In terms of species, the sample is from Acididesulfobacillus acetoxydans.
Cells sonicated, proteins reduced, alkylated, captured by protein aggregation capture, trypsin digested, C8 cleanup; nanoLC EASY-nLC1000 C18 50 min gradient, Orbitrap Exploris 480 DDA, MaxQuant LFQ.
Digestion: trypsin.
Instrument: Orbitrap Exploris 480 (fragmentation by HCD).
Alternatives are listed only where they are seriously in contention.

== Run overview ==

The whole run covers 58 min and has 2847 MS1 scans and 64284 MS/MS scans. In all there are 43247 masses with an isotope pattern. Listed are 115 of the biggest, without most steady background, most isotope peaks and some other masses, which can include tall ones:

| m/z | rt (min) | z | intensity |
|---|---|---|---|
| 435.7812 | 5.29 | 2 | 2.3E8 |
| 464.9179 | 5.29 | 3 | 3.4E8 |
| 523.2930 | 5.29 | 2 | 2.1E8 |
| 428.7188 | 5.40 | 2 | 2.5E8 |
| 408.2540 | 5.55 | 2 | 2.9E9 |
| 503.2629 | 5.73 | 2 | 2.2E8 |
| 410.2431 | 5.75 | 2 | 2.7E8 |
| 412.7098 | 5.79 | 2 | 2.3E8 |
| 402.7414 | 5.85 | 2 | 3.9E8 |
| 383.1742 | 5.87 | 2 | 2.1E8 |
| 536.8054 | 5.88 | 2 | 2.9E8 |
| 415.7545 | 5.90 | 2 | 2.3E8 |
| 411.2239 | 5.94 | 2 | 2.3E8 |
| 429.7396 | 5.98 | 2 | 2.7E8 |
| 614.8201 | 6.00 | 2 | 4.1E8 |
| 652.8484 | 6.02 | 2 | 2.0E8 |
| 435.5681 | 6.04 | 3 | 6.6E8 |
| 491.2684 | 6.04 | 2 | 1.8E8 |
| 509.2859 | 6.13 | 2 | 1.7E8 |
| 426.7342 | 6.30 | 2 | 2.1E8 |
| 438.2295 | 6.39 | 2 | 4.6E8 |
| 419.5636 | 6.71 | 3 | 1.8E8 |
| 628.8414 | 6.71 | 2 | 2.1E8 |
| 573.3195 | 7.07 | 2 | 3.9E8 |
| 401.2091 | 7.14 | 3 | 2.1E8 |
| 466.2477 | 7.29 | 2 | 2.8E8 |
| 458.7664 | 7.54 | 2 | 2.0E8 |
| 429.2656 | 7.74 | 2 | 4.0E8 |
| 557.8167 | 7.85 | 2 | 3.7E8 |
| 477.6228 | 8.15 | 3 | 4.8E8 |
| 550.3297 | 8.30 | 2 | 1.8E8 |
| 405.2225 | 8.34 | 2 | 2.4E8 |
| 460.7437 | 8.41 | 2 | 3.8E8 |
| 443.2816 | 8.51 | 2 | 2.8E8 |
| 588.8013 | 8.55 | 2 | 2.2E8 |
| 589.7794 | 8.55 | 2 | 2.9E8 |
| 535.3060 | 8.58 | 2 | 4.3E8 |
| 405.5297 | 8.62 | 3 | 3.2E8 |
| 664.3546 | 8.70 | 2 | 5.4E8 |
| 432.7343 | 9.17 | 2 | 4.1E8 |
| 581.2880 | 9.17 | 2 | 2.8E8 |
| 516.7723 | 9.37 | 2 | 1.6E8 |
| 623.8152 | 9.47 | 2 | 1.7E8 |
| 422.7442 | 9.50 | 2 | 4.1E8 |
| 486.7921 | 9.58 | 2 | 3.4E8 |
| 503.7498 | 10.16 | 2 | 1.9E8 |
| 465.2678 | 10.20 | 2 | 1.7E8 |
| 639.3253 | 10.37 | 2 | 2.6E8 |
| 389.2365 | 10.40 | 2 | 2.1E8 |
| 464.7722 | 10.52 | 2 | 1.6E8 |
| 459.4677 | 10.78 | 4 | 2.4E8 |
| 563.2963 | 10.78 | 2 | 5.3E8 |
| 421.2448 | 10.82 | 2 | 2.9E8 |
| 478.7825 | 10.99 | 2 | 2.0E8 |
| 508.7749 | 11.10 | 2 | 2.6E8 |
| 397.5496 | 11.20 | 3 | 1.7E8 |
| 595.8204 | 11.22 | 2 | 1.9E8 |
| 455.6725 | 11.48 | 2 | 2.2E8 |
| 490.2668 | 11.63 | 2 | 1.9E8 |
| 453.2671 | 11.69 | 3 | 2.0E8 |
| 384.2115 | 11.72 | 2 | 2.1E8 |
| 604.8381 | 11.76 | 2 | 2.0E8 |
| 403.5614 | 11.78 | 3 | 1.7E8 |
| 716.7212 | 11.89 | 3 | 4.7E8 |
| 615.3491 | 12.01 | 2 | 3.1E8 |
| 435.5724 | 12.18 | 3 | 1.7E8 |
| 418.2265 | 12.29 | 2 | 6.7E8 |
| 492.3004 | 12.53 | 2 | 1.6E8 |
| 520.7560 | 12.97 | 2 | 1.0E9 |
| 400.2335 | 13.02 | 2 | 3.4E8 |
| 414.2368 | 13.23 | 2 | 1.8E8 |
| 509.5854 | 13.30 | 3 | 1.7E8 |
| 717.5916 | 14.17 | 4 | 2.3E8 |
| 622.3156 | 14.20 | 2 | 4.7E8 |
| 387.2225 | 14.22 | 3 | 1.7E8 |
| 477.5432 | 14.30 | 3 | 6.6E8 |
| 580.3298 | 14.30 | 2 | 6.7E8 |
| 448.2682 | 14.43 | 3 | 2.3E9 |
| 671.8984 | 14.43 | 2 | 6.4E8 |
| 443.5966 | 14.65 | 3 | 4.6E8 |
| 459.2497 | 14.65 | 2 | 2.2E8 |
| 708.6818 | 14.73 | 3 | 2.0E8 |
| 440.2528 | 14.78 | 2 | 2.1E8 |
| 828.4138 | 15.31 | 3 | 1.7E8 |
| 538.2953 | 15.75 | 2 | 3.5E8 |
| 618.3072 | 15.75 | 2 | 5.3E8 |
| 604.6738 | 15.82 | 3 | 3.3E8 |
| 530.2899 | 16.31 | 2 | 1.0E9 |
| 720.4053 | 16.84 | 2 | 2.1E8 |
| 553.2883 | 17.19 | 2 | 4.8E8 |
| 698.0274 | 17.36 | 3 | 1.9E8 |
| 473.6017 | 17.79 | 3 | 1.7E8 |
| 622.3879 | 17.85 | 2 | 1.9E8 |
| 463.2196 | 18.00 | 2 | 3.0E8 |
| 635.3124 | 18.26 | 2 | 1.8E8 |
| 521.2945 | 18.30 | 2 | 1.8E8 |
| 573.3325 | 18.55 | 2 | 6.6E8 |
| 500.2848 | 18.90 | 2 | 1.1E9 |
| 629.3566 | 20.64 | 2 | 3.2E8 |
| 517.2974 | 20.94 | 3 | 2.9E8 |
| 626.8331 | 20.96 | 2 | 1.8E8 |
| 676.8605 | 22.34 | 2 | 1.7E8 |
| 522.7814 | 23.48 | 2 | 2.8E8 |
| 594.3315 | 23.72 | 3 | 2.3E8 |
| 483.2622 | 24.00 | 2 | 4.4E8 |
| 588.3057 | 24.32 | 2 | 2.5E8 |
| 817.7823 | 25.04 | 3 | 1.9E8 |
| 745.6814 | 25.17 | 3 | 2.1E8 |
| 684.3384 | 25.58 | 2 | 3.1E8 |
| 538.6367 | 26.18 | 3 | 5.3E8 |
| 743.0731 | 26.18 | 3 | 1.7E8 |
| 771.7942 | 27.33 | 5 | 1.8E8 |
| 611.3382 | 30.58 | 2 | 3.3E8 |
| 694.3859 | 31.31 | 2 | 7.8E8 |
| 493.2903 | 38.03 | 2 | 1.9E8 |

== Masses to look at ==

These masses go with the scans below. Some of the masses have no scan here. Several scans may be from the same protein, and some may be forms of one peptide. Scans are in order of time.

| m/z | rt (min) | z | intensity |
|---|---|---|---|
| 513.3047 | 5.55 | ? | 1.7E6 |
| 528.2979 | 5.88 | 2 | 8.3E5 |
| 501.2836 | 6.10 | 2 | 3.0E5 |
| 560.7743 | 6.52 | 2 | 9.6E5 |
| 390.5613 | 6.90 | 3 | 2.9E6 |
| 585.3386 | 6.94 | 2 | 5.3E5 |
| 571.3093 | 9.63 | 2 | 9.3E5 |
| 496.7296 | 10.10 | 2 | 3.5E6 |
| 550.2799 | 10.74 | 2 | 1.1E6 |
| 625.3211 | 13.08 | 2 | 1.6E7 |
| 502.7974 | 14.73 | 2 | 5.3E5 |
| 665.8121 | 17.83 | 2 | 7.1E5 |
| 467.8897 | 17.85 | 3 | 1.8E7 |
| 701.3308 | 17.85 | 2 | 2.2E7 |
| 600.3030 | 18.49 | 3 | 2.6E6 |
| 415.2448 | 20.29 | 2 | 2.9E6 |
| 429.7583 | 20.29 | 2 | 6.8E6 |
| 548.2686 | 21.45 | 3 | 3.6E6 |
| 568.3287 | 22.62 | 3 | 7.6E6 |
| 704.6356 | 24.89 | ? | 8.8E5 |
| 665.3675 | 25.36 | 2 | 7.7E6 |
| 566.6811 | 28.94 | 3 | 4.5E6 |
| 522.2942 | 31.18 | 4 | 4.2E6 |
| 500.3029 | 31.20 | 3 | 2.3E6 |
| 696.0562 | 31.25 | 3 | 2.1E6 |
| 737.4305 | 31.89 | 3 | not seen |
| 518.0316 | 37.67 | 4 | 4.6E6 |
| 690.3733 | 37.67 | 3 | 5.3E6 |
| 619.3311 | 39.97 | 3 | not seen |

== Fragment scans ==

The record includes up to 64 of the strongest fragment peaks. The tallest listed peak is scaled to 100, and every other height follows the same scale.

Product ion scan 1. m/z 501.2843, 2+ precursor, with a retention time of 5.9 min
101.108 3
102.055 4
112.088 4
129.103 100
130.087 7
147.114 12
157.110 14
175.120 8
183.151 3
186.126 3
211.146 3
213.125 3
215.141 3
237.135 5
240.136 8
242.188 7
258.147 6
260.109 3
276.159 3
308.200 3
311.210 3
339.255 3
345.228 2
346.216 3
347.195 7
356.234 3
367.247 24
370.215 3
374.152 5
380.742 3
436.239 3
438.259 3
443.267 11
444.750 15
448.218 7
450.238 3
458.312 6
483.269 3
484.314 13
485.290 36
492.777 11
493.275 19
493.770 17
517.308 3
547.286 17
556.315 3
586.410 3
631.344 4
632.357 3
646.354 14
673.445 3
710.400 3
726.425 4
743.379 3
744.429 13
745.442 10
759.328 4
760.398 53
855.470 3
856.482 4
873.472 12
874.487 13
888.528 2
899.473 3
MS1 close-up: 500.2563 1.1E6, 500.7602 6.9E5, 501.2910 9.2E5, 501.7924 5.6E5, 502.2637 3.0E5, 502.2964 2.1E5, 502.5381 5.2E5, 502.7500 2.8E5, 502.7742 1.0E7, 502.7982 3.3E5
Suggested sequence: KELNAVAEK (90%)
Fragment assignments:
101.108 → a(1)
102.055 → Imm-E
129.103 → y(1)-H2O
130.087 → y(1)-NH3
147.114 → y(1)
240.136 → b(2)-H2O
258.147 → b(2)
276.159 → y(2)
347.195 → y(3)
492.777 → p-NH3(2+)
517.308 → y(5)
556.315 → b(5)
631.344 → y(6)
726.425 → b(7)
744.429 → y(7)
855.470 → b(8)
873.472 → y(8)

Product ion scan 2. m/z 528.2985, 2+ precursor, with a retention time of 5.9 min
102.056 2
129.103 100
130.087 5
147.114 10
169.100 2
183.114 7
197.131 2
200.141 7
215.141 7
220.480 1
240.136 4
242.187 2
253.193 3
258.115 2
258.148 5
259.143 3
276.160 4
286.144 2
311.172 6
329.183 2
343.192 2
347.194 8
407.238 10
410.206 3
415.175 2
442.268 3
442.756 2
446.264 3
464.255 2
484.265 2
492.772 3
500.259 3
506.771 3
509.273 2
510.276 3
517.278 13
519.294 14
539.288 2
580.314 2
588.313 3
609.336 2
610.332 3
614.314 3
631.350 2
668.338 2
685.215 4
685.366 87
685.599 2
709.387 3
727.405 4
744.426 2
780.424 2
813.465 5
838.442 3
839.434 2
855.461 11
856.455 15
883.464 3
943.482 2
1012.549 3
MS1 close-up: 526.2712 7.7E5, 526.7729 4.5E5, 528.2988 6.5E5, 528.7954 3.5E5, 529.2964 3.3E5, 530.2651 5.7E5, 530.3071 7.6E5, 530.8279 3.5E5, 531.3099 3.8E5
Suggested sequence: AKELN[-17.0265]AVAEK (40%)
Fragment assignments:
102.056 → Imm-E
129.103 → y(1)-H2O
130.087 → y(1)-NH3
147.114 → y(1)
183.114 → b(2)-NH3
200.141 → b(2)
258.148 → y(2)-H2O
276.160 → y(2)
311.172 → b(3)-H2O
329.183 → b(3)
347.194 → y(3)
442.268 → b(4)
446.264 → y(4)
484.265 → y(9)-NH3(2+)
492.772 → y(9)(2+)
519.294 → p-H2O(2+)
539.288 → b(5)
610.332 → b(6)
614.314 → y(6)
709.387 → b(7)
727.405 → y(7)
780.424 → b(8)
838.442 → y(8)-H2O
839.434 → y(8)-NH3
856.455 → y(8)

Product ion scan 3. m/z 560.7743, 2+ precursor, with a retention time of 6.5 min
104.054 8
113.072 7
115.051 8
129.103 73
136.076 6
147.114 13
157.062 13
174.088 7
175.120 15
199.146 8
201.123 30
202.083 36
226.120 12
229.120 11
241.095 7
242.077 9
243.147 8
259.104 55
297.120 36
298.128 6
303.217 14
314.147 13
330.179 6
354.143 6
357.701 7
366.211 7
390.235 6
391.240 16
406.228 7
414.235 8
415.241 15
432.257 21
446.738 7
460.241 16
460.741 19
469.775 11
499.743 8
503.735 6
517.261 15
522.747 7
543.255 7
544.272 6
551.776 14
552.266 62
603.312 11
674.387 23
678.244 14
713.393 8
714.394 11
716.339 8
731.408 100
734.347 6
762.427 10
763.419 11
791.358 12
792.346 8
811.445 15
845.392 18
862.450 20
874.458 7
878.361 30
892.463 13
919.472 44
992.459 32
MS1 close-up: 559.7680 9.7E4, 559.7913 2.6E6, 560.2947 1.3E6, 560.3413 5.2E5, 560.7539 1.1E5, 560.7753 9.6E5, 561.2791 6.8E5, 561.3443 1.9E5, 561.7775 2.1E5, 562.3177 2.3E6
Suggested sequence: SNGMGIEERK (90%)
Fragment assignments:
104.054 → Imm-M
129.103 → y(1)-H2O
147.114 → y(1)
174.088 → a(2)
202.083 → b(2)
241.095 → b(3)-H2O
242.077 → b(3)-NH3
259.104 → b(3)
303.217 → y(2)
366.211 → y(6)(2+)
432.257 → y(3)
460.241 → y(8)(2+)
517.261 → y(9)(2+)
544.272 → y(4)-NH3
551.776 → p-H2O(2+)
552.266 → p-NH3(2+)
674.387 → y(5)
713.393 → y(6)-H2O
731.408 → y(6)
862.450 → y(7)
919.472 → y(8)

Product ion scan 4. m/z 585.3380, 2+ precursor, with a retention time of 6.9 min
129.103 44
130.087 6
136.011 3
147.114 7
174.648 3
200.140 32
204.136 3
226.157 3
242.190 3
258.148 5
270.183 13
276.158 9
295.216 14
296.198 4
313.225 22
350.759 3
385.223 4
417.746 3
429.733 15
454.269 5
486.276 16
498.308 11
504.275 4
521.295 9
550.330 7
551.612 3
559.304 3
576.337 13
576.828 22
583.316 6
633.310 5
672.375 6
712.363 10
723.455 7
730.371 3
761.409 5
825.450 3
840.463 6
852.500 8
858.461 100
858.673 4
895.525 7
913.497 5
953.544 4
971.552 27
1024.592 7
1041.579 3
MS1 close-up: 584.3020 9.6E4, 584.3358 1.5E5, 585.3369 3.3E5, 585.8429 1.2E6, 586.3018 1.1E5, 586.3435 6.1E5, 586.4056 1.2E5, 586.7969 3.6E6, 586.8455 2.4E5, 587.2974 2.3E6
Suggested sequence: RVEIPKENGK (99%)
Fragment assignments:
129.103 → y(1)-H2O
130.087 → y(1)-NH3
147.114 → y(1)
204.136 → y(2)
385.223 → b(3)
417.746 → b(7)-H2O(2+)
498.308 → b(4)
576.337 → p-H2O(2+)
576.828 → p-NH3(2+)
672.375 → y(6)
723.455 → b(6)
852.500 → b(7)

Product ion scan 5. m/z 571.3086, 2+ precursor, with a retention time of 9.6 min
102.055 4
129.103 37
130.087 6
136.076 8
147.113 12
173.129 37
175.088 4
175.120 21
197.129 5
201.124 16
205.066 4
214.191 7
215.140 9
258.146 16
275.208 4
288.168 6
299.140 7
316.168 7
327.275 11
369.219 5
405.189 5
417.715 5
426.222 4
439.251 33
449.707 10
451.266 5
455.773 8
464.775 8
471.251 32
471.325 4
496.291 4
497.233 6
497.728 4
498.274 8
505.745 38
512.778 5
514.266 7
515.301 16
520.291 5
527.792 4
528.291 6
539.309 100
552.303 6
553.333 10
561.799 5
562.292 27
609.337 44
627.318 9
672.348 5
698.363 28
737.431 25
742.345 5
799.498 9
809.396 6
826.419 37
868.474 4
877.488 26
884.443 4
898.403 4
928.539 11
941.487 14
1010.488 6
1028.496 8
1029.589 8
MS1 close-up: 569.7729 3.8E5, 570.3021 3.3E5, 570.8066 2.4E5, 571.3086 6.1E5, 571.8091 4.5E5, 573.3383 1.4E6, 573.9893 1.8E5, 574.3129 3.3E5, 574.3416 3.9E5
Suggested sequence: SLGM[+15.9949]KGTYIR (99%)
Fragment assignments:
136.076 → Imm-Y
173.129 → a(2)
175.120 → y(1)
201.124 → b(2)
258.146 → b(3)
369.219 → y(6)(2+)
439.251 → y(8)-CH4SO(2+)
451.266 → y(3)
471.251 → y(8)(2+)
527.792 → y(9)(2+)
539.309 → p-CH4SO(2+)
609.337 → y(5)
737.431 → y(6)
877.488 → y(8)-CH4SO
941.487 → y(8)

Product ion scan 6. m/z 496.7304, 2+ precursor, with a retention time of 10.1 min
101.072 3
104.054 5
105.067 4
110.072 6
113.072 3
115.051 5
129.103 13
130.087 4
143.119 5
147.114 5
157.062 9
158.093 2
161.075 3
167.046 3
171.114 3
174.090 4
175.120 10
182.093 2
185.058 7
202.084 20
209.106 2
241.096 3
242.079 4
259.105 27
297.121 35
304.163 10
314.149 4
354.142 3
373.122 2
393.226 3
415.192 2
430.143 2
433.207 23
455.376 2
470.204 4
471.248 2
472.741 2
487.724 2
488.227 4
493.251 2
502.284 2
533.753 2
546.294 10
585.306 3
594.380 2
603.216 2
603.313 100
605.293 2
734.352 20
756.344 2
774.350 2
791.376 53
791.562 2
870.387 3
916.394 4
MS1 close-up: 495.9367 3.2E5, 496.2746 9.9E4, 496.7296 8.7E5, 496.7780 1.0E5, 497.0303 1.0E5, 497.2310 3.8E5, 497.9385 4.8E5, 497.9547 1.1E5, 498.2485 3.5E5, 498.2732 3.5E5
Against scan 3, the neutral mass is about 128.09 Da lighter. Shared peaks include scan 3's b(2) and b(3). Moved by the same mass: scan 3's y(3) to 304.163 (y(2) here), y(5) to 546.294 (y(4) here), y(6) to 603.313 (y(5) here), y(7) to 734.352 (y(6) here), y(8) to 791.376 (y(7) here).
Suggested sequence: SNGMGIEER (99%)
Fragment assignments:
104.054 → Imm-M
143.119 → GI-CO internal
158.093 → y(1)-NH3
171.114 → GI internal
174.090 → a(2)
175.120 → y(1)
185.058 → b(2)-NH3
202.084 → b(2)
241.096 → b(3)-H2O
242.079 → b(3)-NH3
259.105 → b(3)
304.163 → y(2)
373.122 → b(4)-NH3
415.192 → y(3)-H2O
430.143 → b(5)-NH3
433.207 → y(3)
487.724 → p-H2O(2+)
546.294 → y(4)
585.306 → y(5)-H2O
603.313 → y(5)
734.352 → y(6)
774.350 → y(7)-NH3
791.376 → y(7)

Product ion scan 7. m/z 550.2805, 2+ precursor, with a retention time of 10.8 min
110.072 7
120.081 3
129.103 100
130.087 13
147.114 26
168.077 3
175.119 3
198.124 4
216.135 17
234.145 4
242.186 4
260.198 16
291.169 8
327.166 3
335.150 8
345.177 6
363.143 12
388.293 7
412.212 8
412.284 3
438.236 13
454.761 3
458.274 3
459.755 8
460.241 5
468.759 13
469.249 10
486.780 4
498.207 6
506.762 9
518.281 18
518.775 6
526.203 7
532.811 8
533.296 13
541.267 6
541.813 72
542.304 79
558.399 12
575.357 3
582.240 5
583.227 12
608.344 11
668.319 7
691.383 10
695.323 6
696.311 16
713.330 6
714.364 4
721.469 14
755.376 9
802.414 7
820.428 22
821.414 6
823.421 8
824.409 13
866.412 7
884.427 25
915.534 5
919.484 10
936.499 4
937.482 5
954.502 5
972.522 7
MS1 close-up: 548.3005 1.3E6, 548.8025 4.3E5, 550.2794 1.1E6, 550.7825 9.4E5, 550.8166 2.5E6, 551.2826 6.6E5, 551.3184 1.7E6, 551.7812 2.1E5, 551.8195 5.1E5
Suggested sequence: SKEM[+15.9949]GIFGSK (99%)
Fragment assignments:
120.081 → Imm-F
129.103 → y(1)-H2O
130.087 → y(1)-NH3
147.114 → y(1)
198.124 → b(2)-H2O
216.135 → b(2)
234.145 → y(2)
291.169 → y(3)
327.166 → b(3)-H2O
345.177 → b(3)
438.236 → y(4)
506.762 → y(9)(2+)
518.281 → p-CH4SO(2+)
541.267 → p-H2O(2+)
608.344 → y(6)
691.383 → y(7)-CH4SO
755.376 → y(7)
802.414 → b(8)-CH4SO
820.428 → y(8)-CH4SO
866.412 → b(8)
884.427 → y(8)

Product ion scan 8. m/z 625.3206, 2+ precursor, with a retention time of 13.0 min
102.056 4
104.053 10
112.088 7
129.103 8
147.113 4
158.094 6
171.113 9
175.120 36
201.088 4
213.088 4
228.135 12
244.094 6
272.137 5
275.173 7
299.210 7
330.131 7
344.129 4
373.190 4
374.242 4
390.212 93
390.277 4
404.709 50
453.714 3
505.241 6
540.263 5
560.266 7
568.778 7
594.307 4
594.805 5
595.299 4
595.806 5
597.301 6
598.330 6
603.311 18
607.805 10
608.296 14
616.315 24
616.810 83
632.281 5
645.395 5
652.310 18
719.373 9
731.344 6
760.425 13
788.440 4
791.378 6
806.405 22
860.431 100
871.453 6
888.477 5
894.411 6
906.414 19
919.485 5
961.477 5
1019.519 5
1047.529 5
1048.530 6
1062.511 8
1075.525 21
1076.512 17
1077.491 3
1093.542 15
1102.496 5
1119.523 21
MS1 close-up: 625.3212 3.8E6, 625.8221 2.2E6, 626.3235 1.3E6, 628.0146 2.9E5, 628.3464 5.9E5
Suggested sequence: LGGVDRFDTNR (99%)
Fragment assignments:
112.088 → Imm-R-NH3
158.094 → y(1)-NH3
171.113 → b(2)
175.120 → y(1)
228.135 → b(3)
272.137 → y(2)-NH3
390.212 → y(3)
404.709 → y(6)(2+)
453.714 → y(7)-NH3(2+)
505.241 → y(4)
540.263 → y(9)(2+)
560.266 → y(10)-NH3(2+)
568.778 → y(10)(2+)
598.330 → b(6)
616.315 → p-H2O(2+)
616.810 → p-NH3(2+)
652.310 → y(5)
791.378 → y(6)-NH3
860.431 → b(8)
906.414 → y(7)-NH3
961.477 → b(9)
1047.529 → a(10)
1062.511 → y(9)-NH3
1075.525 → b(10)
1119.523 → y(10)-NH3
Likely also present: EAEISGETGISR, 2+, precursor 624.81. Ions: b(2) 201.088, b(3) 330.131, y(7) 719.373, y(8) 806.405, y(9) 919.485, y(10) 1048.530

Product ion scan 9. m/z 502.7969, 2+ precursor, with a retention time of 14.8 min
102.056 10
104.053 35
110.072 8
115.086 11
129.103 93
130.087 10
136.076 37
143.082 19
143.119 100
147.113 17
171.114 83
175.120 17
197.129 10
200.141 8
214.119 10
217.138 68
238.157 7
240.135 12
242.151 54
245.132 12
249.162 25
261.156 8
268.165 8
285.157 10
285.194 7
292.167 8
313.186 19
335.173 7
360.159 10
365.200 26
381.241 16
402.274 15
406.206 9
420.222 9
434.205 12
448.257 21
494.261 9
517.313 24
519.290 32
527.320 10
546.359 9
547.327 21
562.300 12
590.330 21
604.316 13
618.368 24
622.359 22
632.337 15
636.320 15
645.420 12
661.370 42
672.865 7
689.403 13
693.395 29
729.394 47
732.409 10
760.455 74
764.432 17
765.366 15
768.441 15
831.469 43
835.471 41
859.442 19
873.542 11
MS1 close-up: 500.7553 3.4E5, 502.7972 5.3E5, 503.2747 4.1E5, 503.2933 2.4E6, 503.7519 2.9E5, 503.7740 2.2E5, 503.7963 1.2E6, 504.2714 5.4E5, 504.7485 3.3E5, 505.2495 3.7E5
Suggested sequence: MIDVAKISK (98%)
Fragment assignments:
104.053 → Imm-M
129.103 → y(1)-H2O
130.087 → y(1)-NH3
147.113 → y(1)
217.138 → a(2)
245.132 → b(2)
360.159 → b(3)
546.359 → y(5)
760.455 → y(7)
873.542 → y(8)
Likely also present: AVAAAGYKVVG, 2+, precursor 503.29. Ions: b(2) 171.114, b(3) 242.151, b(4) 313.186, y(4) 402.274, y(6) 622.359, y(7) 693.395, b(8) 732.409, y(8) 764.432, b(9) 831.469, y(9) 835.471

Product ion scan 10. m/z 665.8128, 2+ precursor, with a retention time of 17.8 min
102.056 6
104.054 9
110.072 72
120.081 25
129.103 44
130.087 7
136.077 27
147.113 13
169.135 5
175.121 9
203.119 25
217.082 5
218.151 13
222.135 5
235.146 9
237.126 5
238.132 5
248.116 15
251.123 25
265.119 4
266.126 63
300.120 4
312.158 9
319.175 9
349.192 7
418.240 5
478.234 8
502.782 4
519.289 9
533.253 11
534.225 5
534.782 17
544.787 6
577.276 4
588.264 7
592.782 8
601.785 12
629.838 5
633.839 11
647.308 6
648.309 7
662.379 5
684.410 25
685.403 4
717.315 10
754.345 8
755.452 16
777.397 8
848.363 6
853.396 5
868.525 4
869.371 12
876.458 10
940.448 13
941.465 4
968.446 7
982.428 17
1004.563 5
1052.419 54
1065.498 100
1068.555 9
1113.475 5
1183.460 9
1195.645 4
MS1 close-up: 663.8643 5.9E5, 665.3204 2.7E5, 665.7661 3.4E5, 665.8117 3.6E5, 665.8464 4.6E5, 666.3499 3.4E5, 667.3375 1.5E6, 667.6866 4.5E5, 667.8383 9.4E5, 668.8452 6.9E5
Suggested sequence: AGHPVDFEEMAK (99%)
Fragment assignments:
102.056 → Imm-E
104.054 → Imm-M
110.072 → Imm-H
120.081 → Imm-F
129.103 → y(1)-H2O
130.087 → y(1)-NH3
147.113 → y(1)
218.151 → y(2)
238.132 → a(3)
248.116 → b(3)-H2O
266.126 → b(3)
312.158 → PVD internal
349.192 → y(3)
478.234 → y(4)
533.253 → y(9)(2+)
577.276 → b(6)
592.782 → y(10)-H2O(2+)
601.785 → y(10)(2+)
717.315 → PVDFEE internal
754.345 → y(6)
853.396 → b(8)
869.371 → y(7)
968.446 → y(8)
982.428 → b(9)
1065.498 → y(9)
1113.475 → b(10)

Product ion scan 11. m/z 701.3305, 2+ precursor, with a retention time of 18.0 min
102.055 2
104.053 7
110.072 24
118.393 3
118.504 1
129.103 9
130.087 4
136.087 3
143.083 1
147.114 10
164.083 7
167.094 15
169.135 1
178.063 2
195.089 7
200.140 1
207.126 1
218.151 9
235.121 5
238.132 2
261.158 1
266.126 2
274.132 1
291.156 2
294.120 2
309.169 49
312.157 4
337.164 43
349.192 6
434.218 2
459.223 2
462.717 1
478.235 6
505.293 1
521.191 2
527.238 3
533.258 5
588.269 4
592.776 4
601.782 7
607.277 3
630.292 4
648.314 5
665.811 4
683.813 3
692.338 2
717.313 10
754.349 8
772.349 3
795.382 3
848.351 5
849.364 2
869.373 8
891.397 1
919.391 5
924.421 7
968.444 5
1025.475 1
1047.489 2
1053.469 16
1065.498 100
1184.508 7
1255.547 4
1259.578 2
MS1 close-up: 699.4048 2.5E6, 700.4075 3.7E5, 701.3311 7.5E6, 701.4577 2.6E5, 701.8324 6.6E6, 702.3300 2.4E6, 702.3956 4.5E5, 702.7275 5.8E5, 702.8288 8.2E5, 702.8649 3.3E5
Relative to scan 10, the neutral mass is about 71.04 Da heavier. The two peak together, so the shorter may have broken off the longer in the ion source. The peaks in common include scan 10's y(3), y(4), y(6), y(7), y(8), y(9), y(9)(2+) and y(10)(2+). Shifted by that mass: that scan's b(3) to 337.164 (b(4) here), b(6) to 648.314 (b(7) here), b(8) to 924.421 (b(9) here), b(9) to 1053.469 (b(10) here), b(10) to 1184.508 (b(11) here).
Suggested sequence: AAGHPVDFEEMAK (99%)
Fragment assignments:
102.055 → Imm-E
104.053 → Imm-M
110.072 → Imm-H
129.103 → y(1)-H2O
130.087 → y(1)-NH3
143.083 → b(2)
147.114 → y(1)
167.094 → GH-CO internal
195.089 → GH internal
200.140 → y(2)-H2O
207.126 → HP-CO internal
218.151 → y(2)
235.121 → HP internal
266.126 → AGH internal
309.169 → a(4)
312.157 → PVD internal
337.164 → b(4)
349.192 → y(3)
434.218 → b(5)
459.223 → PVDF internal
462.717 → b(9)(2+)
478.235 → y(4)
521.191 → DFEE internal
527.238 → b(10)(2+)
533.258 → y(9)(2+)
588.269 → PVDFE internal
592.776 → y(10)-H2O(2+)
601.782 → y(10)(2+)
607.277 → y(5)
630.292 → y(11)(2+)
648.314 → b(7)
665.811 → y(12)(2+)
717.313 → PVDFEE internal
754.349 → y(6)
795.382 → b(8)
869.373 → y(7)
924.421 → b(9)
968.444 → y(8)
1025.475 → a(10)
1047.489 → y(9)-H2O
1053.469 → b(10)
1065.498 → y(9)
1184.508 → b(11)
1255.547 → b(12)
1259.578 → y(11)

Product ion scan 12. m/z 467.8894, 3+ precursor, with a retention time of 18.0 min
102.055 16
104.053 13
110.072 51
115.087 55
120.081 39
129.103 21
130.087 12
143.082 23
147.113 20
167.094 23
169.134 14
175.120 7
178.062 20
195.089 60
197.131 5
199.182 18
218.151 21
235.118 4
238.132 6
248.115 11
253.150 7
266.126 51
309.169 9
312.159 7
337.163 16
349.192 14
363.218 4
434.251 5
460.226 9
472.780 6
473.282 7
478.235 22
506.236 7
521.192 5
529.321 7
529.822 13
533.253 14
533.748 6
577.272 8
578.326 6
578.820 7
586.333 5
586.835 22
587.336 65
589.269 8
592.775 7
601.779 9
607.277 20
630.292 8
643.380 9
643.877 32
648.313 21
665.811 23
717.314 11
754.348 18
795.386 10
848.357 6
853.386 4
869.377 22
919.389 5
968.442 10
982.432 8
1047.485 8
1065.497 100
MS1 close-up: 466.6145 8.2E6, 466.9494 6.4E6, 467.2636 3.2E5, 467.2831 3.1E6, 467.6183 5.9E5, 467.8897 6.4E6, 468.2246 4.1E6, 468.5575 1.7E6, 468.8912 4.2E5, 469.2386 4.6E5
The same neutral mass as scan 11, at another charge and at about the same time. Recurring here: scan 11's y(6), y(7), y(8), y(9), y(9)(2+), y(10)(2+), y(11)(2+) and y(12)(2+).
Suggested sequence: AAGHPVDFEEMAK (99%)
Fragment assignments:
102.055 → Imm-E
104.053 → Imm-M
110.072 → Imm-H
115.087 → a(2)
120.081 → Imm-F
129.103 → y(1)-H2O
130.087 → y(1)-NH3
143.082 → b(2)
147.113 → y(1)
167.094 → GH-CO internal
169.134 → PV-CO internal
195.089 → GH internal
197.131 → PV internal
218.151 → y(2)
235.118 → HP internal
266.126 → AGH internal
309.169 → a(4)
312.159 → PVD internal
337.163 → b(4)
349.192 → y(3)
460.226 → y(4)-H2O
478.235 → y(4)
521.192 → DFEE internal
533.253 → y(9)(2+)
589.269 → y(5)-H2O
592.775 → y(10)-H2O(2+)
601.779 → y(10)(2+)
607.277 → y(5)
630.292 → y(11)(2+)
648.313 → b(7)
665.811 → y(12)(2+)
717.314 → PVDFEE internal
754.348 → y(6)
795.386 → b(8)
869.377 → y(7)
968.442 → y(8)
1047.485 → y(9)-H2O
1065.497 → y(9)

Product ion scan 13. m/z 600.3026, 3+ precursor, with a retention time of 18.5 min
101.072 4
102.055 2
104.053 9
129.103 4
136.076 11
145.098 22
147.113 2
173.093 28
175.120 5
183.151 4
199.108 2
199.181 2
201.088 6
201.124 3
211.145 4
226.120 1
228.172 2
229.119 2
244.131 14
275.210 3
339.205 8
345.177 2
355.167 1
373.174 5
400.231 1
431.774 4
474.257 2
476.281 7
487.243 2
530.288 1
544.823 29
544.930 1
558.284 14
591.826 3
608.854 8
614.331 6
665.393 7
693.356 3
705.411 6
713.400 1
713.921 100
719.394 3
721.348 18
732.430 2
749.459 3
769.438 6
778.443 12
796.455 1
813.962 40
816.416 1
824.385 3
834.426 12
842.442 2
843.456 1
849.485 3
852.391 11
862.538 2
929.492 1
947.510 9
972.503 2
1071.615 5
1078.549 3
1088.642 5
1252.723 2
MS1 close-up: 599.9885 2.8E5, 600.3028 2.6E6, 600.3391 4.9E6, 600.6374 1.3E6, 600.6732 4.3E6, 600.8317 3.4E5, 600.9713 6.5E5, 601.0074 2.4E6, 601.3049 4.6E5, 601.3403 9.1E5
Suggested sequence: RQAMAYMLDEDTVKK (99%)
Fragment assignments:
101.072 → Imm-Q
102.055 → Imm-E
104.053 → Imm-M
129.103 → y(1)-H2O
136.076 → Imm-Y
147.113 → y(1)
244.131 → b(4)(2+)
275.210 → y(2)
474.257 → y(8)(2+)
487.243 → b(4)
530.288 → a(5)
558.284 → b(5)
693.356 → a(6)
719.394 → y(6)
721.348 → b(6)
816.416 → y(7)-H2O
834.426 → y(7)
852.391 → b(7)
929.492 → y(8)-H2O
947.510 → y(8)
1078.549 → y(9)
Likely also present: TAAEPLQPELPAHLRR, 3+, precursor 600.34. Ions: b(2) 173.093, y(1) 175.120, b(4) 373.174, y(6) 749.459, y(7) 862.538, y(9) 1088.642

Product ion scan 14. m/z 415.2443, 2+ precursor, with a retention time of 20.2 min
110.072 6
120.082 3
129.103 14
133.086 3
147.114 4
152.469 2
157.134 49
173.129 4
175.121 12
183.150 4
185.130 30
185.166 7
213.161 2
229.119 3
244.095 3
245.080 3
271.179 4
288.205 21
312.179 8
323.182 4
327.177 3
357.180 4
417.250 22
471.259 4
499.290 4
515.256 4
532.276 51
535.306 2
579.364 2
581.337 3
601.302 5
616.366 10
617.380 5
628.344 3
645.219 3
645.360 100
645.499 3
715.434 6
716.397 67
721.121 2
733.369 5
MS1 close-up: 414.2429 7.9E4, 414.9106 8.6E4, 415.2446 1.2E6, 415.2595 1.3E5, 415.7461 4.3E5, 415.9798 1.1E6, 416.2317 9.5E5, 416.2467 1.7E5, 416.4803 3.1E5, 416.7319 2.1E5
Suggested sequence: LAIDEIR (99%)
Fragment assignments:
157.134 → a(2)
175.121 → y(1)
185.130 → b(2)
229.119 → ID internal
245.080 → DE internal
271.179 → y(2)-NH3
288.205 → y(2)
323.182 → y(5)(2+)
417.250 → y(3)
532.276 → y(4)
645.360 → y(5)
716.397 → y(6)

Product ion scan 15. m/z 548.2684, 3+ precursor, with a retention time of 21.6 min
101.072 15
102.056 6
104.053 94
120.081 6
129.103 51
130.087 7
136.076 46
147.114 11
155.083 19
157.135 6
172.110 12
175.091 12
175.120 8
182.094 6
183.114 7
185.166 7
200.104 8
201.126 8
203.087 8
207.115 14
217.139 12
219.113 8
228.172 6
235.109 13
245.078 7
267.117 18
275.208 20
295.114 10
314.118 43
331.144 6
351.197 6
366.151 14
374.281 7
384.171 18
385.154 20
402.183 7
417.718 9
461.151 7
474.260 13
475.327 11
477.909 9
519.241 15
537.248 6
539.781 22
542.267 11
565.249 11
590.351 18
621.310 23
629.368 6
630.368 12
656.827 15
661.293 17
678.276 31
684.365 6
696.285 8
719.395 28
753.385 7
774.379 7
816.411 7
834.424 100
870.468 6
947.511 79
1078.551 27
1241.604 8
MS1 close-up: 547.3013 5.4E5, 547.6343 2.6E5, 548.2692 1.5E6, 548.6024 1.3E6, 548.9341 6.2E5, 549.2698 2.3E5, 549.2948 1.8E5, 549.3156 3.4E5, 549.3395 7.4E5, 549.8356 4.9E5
Against scan 13, the neutral mass is about 156.10 Da lighter. Shared peaks include that scan's y(1), y(2), y(6), y(7), y(8), y(8)(2+) and y(9). Shifted by that mass: scan 13's b(4) to 331.144 (b(3) here), b(5) to 402.183 (b(4) here), b(6) to 565.249 (b(5) here), b(7) to 696.285 (b(6) here).
Suggested sequence: QAMAYMLDEDTVKK (99%)
Fragment assignments:
101.072 → a(1)
102.056 → Imm-E
104.053 → Imm-M
129.103 → y(1)-H2O
130.087 → y(1)-NH3
136.076 → Imm-Y
147.114 → y(1)
172.110 → a(2)
175.091 → AM-CO internal
182.094 → b(2)-H2O
183.114 → TV-H2O internal
200.104 → b(2)
201.126 → TV internal
203.087 → AM internal
207.115 → AY-CO internal
228.172 → VK internal
235.109 → AY internal
245.078 → DE internal
267.117 → YM-CO internal
275.208 → y(2)
295.114 → YM internal
314.118 → b(3)-NH3
331.144 → b(3)
351.197 → y(6)-H2O(2+)
366.151 → MAY internal
374.281 → y(3)
384.171 → b(4)-H2O
385.154 → b(4)-NH3
402.183 → b(4)
417.718 → y(7)(2+)
461.151 → DEDT internal
474.260 → y(8)(2+)
475.327 → y(4)
537.248 → a(5)
539.781 → y(9)(2+)
542.267 → p-H2O(3+)
565.249 → b(5)
590.351 → y(5)
621.310 → y(10)(2+)
656.827 → y(11)(2+)
678.276 → b(6)-H2O
696.285 → b(6)
719.395 → y(6)
816.411 → y(7)-H2O
834.424 → y(7)
947.511 → y(8)
1078.551 → y(9)
1241.604 → y(10)

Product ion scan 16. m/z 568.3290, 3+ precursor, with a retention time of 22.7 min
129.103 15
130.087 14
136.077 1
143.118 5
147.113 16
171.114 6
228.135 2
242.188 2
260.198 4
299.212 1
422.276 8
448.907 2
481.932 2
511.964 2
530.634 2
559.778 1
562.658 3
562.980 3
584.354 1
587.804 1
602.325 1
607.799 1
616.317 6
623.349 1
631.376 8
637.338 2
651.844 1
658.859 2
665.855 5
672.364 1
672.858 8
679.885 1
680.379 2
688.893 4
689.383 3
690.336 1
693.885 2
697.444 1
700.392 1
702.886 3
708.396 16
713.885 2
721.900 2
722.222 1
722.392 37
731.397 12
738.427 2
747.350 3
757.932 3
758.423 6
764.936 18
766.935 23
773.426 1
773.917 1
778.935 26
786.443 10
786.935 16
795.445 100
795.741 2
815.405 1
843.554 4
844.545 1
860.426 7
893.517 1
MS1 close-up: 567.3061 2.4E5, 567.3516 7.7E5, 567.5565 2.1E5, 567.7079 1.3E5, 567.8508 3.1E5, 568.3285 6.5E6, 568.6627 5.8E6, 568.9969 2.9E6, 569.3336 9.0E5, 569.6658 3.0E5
Compared with scan 8, this peptide measures about 453.34 Da heavier. Recurring here: scan 8's b(2), b(3) and b(8). Moved by the same mass, divided by the ion's charge: that scan's y(6)(2+) to 631.376 (y(10)(2+) here), y(9)(2+) to 766.935 (y(13)(2+) here), y(10)(2+) to 795.445 (y(14)(2+) here).
Suggested sequence: LGGVDRFDTNRLVIK (99%)
Fragment assignments:
129.103 → y(1)-H2O
130.087 → y(1)-NH3
143.118 → a(2)
147.113 → y(1)
171.114 → b(2)
228.135 → b(3)
242.188 → y(2)-H2O
260.198 → y(2)
422.276 → y(7)(2+)
530.634 → y(14)(3+)
562.658 → p-NH3(3+)
607.799 → b(11)-NH3(2+)
616.317 → b(11)(2+)
631.376 → y(10)(2+)
672.858 → b(12)(2+)
679.885 → y(11)-H2O(2+)
680.379 → y(11)-NH3(2+)
688.893 → y(11)(2+)
713.885 → b(13)-NH3(2+)
722.392 → b(13)(2+)
738.427 → y(12)(2+)
757.932 → y(13)-H2O(2+)
758.423 → y(13)-NH3(2+)
766.935 → y(13)(2+)
778.935 → b(14)(2+)
786.443 → y(14)-H2O(2+)
786.935 → y(14)-NH3(2+)
795.445 → y(14)(2+)
860.426 → b(8)

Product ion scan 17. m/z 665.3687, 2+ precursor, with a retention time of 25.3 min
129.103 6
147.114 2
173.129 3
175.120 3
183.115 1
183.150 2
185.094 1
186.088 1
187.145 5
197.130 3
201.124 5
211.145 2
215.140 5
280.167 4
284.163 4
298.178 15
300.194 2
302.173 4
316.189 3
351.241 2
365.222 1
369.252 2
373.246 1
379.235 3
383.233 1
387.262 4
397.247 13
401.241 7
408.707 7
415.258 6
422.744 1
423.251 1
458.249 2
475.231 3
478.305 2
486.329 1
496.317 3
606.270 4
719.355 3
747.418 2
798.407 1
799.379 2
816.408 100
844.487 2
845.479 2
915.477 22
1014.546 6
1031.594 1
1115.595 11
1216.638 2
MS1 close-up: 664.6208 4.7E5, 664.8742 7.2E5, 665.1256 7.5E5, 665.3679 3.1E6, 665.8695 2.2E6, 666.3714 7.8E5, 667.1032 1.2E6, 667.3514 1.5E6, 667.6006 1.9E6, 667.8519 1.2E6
Suggested sequence: ITTVVPIMGGGER (99%)
Fragment assignments:
173.129 → TV-CO internal
175.120 → y(1)
183.115 → TV-H2O internal
183.150 → PI-CO internal
187.145 → a(2)
197.130 → b(2)-H2O
201.124 → TV internal
211.145 → PI internal
215.140 → b(2)
284.163 → TTV-H2O internal
298.178 → b(3)-H2O
300.194 → TVV internal
302.173 → TTV internal
316.189 → b(3)
387.262 → a(4)
397.247 → b(4)-H2O
401.241 → TTVV internal
408.707 → y(8)(2+)
415.258 → b(4)
475.231 → y(5)
496.317 → b(5)-H2O
606.270 → y(6)
719.355 → y(7)
799.379 → y(8)-NH3
816.408 → y(8)
915.477 → y(9)
1014.546 → y(10)
1115.595 → y(11)
1216.638 → y(12)

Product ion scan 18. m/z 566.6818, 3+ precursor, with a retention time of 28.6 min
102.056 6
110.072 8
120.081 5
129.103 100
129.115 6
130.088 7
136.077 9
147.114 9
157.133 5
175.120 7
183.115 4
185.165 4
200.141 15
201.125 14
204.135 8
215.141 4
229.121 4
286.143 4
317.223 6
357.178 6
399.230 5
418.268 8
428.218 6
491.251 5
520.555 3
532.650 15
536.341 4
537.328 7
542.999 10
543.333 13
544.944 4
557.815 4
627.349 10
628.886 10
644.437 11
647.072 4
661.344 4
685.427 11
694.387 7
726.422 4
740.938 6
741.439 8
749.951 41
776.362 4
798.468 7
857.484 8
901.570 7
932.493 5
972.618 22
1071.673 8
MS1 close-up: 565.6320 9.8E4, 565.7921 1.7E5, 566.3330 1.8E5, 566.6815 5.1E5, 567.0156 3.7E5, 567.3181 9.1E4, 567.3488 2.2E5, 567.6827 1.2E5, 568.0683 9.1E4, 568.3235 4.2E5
Suggested sequence: AKELNAVAEKLITLGK (99%)
Fragment assignments:
102.056 → Imm-E
129.103 → y(1)-H2O
130.088 → y(1)-NH3
147.114 → y(1)
183.115 → b(2)-NH3
200.141 → b(2)
201.125 → y(4)-NH3(2+)
204.135 → y(2)
215.141 → IT internal
317.223 → y(3)
357.178 → ELN internal
399.230 → b(8)(2+)
418.268 → y(4)
428.218 → ELNA internal
536.341 → y(10)(2+)
542.999 → y(15)(3+)
543.333 → y(15)(3+) iso1
627.349 → b(6)
628.886 → y(12)(2+)
644.437 → y(6)
685.427 → y(13)(2+)
726.422 → b(7)
740.938 → y(14)-H2O(2+)
741.439 → y(14)-NH3(2+)
749.951 → y(14)(2+)
901.570 → y(8)
972.618 → y(9)
1071.673 → y(10)

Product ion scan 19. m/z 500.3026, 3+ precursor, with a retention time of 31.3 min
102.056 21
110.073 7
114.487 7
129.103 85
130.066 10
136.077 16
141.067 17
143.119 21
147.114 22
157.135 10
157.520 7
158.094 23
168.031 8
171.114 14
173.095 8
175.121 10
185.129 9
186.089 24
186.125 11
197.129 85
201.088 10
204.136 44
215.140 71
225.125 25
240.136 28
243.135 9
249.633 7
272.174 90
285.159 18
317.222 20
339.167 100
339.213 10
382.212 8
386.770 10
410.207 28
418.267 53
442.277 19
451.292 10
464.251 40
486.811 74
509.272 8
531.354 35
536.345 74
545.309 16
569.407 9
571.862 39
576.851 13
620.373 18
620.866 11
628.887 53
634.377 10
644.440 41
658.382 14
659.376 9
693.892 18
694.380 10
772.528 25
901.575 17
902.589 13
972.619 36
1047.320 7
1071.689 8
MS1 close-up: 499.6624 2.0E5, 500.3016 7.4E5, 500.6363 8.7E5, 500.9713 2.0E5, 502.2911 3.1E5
Compared with scan 18, the neutral mass is about 199.14 Da lighter. The peaks in common include that scan's y(3), y(4), y(6), y(8), y(9), y(10), y(10)(2+) and y(12)(2+).
Suggested sequence: ELNAVAEKLITLGK (99%)
Fragment assignments:
102.056 → a(1)
129.103 → y(1)-H2O
143.119 → AV-CO internal
147.114 → y(1)
158.094 → NA-CO internal
171.114 → AV internal
186.089 → NA internal
186.125 → y(2)-H2O
201.088 → AE internal
204.136 → y(2)
215.140 → a(2)
225.125 → b(2)-H2O
243.135 → b(2)
285.159 → NAV internal
317.222 → y(3)
339.167 → b(3)-H2O
386.770 → y(7)(2+)
410.207 → b(4)-H2O
418.267 → y(4)
451.292 → y(8)(2+)
486.811 → y(9)(2+)
509.272 → b(5)-H2O
531.354 → y(5)
536.345 → y(10)(2+)
571.862 → y(11)(2+)
620.373 → y(12)-NH3(2+)
628.887 → y(12)(2+)
644.440 → y(6)
772.528 → y(7)
901.575 → y(8)
972.619 → y(9)
1071.689 → y(10)

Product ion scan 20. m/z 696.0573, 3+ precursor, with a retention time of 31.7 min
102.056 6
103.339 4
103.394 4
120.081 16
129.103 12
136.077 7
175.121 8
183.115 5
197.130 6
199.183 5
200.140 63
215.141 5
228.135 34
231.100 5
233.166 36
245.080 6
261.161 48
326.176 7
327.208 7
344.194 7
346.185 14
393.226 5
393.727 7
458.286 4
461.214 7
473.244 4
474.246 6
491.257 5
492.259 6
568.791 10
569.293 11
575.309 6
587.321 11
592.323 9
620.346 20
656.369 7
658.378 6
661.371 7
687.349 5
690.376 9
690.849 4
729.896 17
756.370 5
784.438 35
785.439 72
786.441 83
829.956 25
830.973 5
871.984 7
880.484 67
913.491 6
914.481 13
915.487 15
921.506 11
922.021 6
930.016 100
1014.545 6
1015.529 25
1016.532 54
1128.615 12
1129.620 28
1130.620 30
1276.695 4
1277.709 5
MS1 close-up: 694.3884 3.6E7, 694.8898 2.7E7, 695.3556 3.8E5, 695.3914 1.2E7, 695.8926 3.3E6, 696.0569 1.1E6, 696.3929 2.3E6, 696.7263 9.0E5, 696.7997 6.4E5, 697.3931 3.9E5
Suggested sequence: NIVTSLFKHERIETTAAR (99%)
Fragment assignments:
102.056 → Imm-E
120.081 → Imm-F
175.121 → y(1)
200.140 → a(2)
228.135 → b(2)
231.100 → ET internal
233.166 → LF-CO internal
261.161 → LF internal
327.208 → b(3)
587.321 → y(15)(3+)
592.323 → y(10)(2+)
620.346 → y(16)(3+)
656.369 → y(11)(2+)
690.376 → p-NH3(3+)
729.896 → y(12)(2+)
784.438 → b(13)(2+)
786.441 → y(13)(2+)
829.956 → y(14)(2+)
871.984 → y(15)-NH3(2+)
880.484 → y(15)(2+)
921.506 → y(16)-NH3(2+)
930.016 → y(16)(2+)

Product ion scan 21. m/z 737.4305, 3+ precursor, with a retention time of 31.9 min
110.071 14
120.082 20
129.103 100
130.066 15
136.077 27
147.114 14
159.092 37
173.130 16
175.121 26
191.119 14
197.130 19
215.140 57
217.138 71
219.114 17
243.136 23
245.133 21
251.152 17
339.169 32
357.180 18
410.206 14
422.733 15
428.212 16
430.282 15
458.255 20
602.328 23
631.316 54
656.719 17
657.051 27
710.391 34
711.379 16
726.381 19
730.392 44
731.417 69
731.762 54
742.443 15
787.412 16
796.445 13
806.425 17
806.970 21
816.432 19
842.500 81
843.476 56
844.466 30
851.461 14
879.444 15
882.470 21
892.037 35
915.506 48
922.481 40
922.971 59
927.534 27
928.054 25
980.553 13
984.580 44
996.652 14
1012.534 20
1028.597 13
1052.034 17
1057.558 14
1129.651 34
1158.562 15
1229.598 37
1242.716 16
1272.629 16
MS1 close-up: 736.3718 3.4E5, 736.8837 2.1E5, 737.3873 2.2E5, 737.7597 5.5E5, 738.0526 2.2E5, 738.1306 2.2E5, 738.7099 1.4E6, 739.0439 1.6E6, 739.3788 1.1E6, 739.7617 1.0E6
Relative to scan 19, the neutral mass is about 711.38 Da heavier. The peaks in common include scan 19's b(2). Shifted by that mass, divided by the ion's charge: scan 19's y(2) to 915.506 (y(9) here), y(3) to 1028.597 (y(10) here), y(4) to 1129.651 (y(11) here), y(5) to 1242.716 (y(12) here), y(8)(2+) to 806.970 (y(15)(2+) here).
Suggested sequence: ELNAVAEKLITLGKQGDLAAR (99%)
Fragment assignments:
175.121 → y(1)
215.140 → a(2)
243.136 → b(2)
339.169 → b(3)-H2O
357.180 → b(3)
410.206 → b(4)-H2O
428.212 → b(4)
430.282 → y(4)
458.255 → y(9)(2+)
602.328 → y(6)
656.719 → y(19)(3+)
657.051 → y(19)(3+) iso1
730.392 → y(7)
731.417 → p-H2O(3+)
731.762 → p-NH3(3+)
742.443 → y(14)(2+)
796.445 → b(15)-NH3(2+)
806.970 → y(15)(2+)
842.500 → y(16)(2+)
882.470 → b(17)-NH3(2+)
892.037 → y(17)(2+)
915.506 → y(9)
927.534 → y(18)(2+)
984.580 → y(19)(2+)
1028.597 → y(10)
1129.651 → y(11)
1242.716 → y(12)

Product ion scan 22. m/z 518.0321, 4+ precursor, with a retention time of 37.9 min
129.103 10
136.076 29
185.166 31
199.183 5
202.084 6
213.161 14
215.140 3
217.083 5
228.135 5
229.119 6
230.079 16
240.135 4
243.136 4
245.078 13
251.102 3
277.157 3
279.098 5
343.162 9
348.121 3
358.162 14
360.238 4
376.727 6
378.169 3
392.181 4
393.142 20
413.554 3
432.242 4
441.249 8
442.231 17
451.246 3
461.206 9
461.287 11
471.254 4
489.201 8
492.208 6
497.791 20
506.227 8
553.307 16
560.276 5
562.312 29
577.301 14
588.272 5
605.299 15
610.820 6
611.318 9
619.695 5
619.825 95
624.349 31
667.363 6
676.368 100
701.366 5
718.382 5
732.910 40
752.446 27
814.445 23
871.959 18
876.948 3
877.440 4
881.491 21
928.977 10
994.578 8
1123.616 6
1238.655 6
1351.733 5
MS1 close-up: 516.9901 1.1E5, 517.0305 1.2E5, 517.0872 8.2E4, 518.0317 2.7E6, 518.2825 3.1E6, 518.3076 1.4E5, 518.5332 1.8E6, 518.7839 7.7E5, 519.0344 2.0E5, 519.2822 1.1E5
Suggested sequence: VLNDYLLDELEKYTKRG (99%)
Fragment assignments:
136.076 → Imm-Y
185.166 → a(2)
202.084 → ND-CO internal
213.161 → b(2)
215.140 → EL-CO internal
217.083 → DE-CO internal
228.135 → LN internal
229.119 → LD internal
230.079 → ND internal
243.136 → EL internal
245.078 → DE internal
251.102 → DY-CO internal
277.157 → YL internal
279.098 → DY internal
343.162 → LND internal
358.162 → LDE internal
360.238 → y(3)
376.727 → y(6)(2+)
392.181 → DYL internal
393.142 → NDY internal
413.554 → y(10)(3+)
432.242 → y(7)-H2O(2+)
441.249 → y(7)(2+)
442.231 → b(4)
451.246 → y(11)(3+)
461.287 → y(4)
497.791 → y(8)(2+)
506.227 → LNDY internal
553.307 → y(9)-H2O(2+)
562.312 → y(9)(2+)
577.301 → a(5)
588.272 → b(5)-NH3
605.299 → b(5)
610.820 → y(10)-H2O(2+)
611.318 → y(10)-NH3(2+)
619.825 → y(10)(2+)
624.349 → y(5)
667.363 → y(11)-H2O(2+)
676.368 → y(11)(2+)
718.382 → b(6)
732.910 → y(12)(2+)
752.446 → y(6)
814.445 → y(13)(2+)
871.959 → y(14)(2+)
881.491 → y(7)
928.977 → y(15)(2+)
994.578 → y(8)
1123.616 → y(9)
1238.655 → y(10)
1351.733 → y(11)

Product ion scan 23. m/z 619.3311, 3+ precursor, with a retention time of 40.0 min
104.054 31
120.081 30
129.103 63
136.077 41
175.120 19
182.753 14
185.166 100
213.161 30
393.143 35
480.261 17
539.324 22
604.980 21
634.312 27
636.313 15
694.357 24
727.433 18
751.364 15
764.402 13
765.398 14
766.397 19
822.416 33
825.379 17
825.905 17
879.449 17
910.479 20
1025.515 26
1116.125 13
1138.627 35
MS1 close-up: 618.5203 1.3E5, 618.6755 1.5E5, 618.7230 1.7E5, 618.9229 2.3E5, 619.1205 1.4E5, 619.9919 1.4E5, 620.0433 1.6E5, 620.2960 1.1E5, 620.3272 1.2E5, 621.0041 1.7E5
Compared with scan 22, this peptide measures about 213.13 Da lighter. Shared peaks include scan 22's b(2). Moved by the same mass, divided by the ion's charge: that scan's y(6) to 539.324 (y(4) here), y(9) to 910.479 (y(7) here), y(10) to 1025.515 (y(8) here), y(11) to 1138.627 (y(9) here), y(14)(2+) to 765.398 (y(12)(2+) here).
Suggested sequence: VLNDYLLDELEKYTK (90%)
Fragment assignments:
129.103 → y(1)-H2O
136.077 → Imm-Y
185.166 → a(2)
213.161 → b(2)
393.143 → NDY internal
539.324 → y(4)
765.398 → y(12)(2+)
822.416 → y(13)(2+)
910.479 → y(7)
1025.515 → y(8)
1138.627 → y(9)

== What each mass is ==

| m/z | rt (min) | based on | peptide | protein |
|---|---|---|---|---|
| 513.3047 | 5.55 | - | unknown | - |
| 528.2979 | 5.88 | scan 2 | AKELN[-17.0265]AVAEK (only a guess) | rplQ, if the peptide is right |
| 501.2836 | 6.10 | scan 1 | KELNAVAEK | rplQ |
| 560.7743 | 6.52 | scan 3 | SNGMGIEERK | Reverse transcriptase (RNA-dependent DNA polymerase) (A0A8S0Y399) |
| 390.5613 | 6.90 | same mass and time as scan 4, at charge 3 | RVEIPKENGK | Reverse transcriptase (RNA-dependent DNA polymerase) (A0A8S0Y399) |
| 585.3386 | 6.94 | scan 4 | RVEIPKENGK | Reverse transcriptase (RNA-dependent DNA polymerase) (A0A8S0Y399) |
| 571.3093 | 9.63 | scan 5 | SLGM[+15.9949]KGTYIR | codY |
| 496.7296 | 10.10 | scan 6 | SNGMGIEER | Reverse transcriptase (RNA-dependent DNA polymerase) (A0A8S0Y399) |
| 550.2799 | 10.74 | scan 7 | SKEM[+15.9949]GIFGSK | Macro domain protein (A0A8S0Y1V8) |
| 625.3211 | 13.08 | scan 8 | LGGVDRFDTNR | Cell wall binding repeat 2 (A0A8S0WA60) |
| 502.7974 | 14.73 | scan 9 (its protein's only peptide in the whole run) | MIDVAKISK | HTH ArsR-type DNA-binding domain protein (A0A8S0W3B8) (rests on one peptide) |
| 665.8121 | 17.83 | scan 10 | AGHPVDFEEMAK | codY |
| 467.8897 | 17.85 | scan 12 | AAGHPVDFEEMAK | codY |
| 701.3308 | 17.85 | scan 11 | AAGHPVDFEEMAK | codY |
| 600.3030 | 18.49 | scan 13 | RQAMAYMLDEDTVKK | rplQ |
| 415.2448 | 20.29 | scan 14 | LAIDEIR | Macro domain protein (A0A8S0Y1V8) |
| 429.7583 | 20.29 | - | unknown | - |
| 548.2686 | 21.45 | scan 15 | QAMAYMLDEDTVKK | rplQ |
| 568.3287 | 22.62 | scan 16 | LGGVDRFDTNRLVIK | Cell wall binding repeat 2 (A0A8S0WA60) |
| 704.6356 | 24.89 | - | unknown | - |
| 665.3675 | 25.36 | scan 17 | ITTVVPIMGGGER | codY |
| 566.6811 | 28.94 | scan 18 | AKELNAVAEKLITLGK | rplQ |
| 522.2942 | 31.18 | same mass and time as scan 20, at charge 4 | NIVTSLFKHERIETTAAR | rplQ |
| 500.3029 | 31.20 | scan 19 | ELNAVAEKLITLGK | rplQ |
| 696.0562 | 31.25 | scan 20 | NIVTSLFKHERIETTAAR | rplQ |
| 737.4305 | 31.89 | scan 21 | ELNAVAEKLITLGKQGDLAAR | rplQ |
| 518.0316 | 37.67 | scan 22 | VLNDYLLDELEKYTKRG | codY |
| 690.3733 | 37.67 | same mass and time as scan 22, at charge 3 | VLNDYLLDELEKYTKRG | codY |
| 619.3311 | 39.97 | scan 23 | VLNDYLLDELEKYTK | codY |

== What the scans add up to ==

- Scans 1, 13, 15, 18, 19, 20 and 21: 7 peptides of Large ribosomal subunit protein bL17 (rplQ, A0A8S0W6V1). These scans cover residues 19-74 of its 113 residues. Scan 2 may belong here too.
- Scans 3, 4 and 6: 3 peptides of Reverse transcriptase (RNA-dependent DNA polymerase) (DEACI_2504, A0A8S0Y399). These scans cover residues 115-124 and 355-364 of its 469 residues.
- Scans 5, 10, 11, 12, 17, 22 and 23: 6 peptides of Global transcriptional regulator CodY (codY, A0A8S0XCK3). These scans cover residues 18-30, 112-124 and 236-262 of its 262 residues.
- Scans 7 and 14: 2 peptides of Macro domain protein (DEACI_0411, A0A8S0Y1V8). These scans cover residues 2-11 and 144-150 of its 183 residues.
- Scans 8 and 16: 2 peptides of Cell wall binding repeat 2 (DEACI_2069, A0A8S0WA60). These scans cover residues 254-268 of its 898 residues.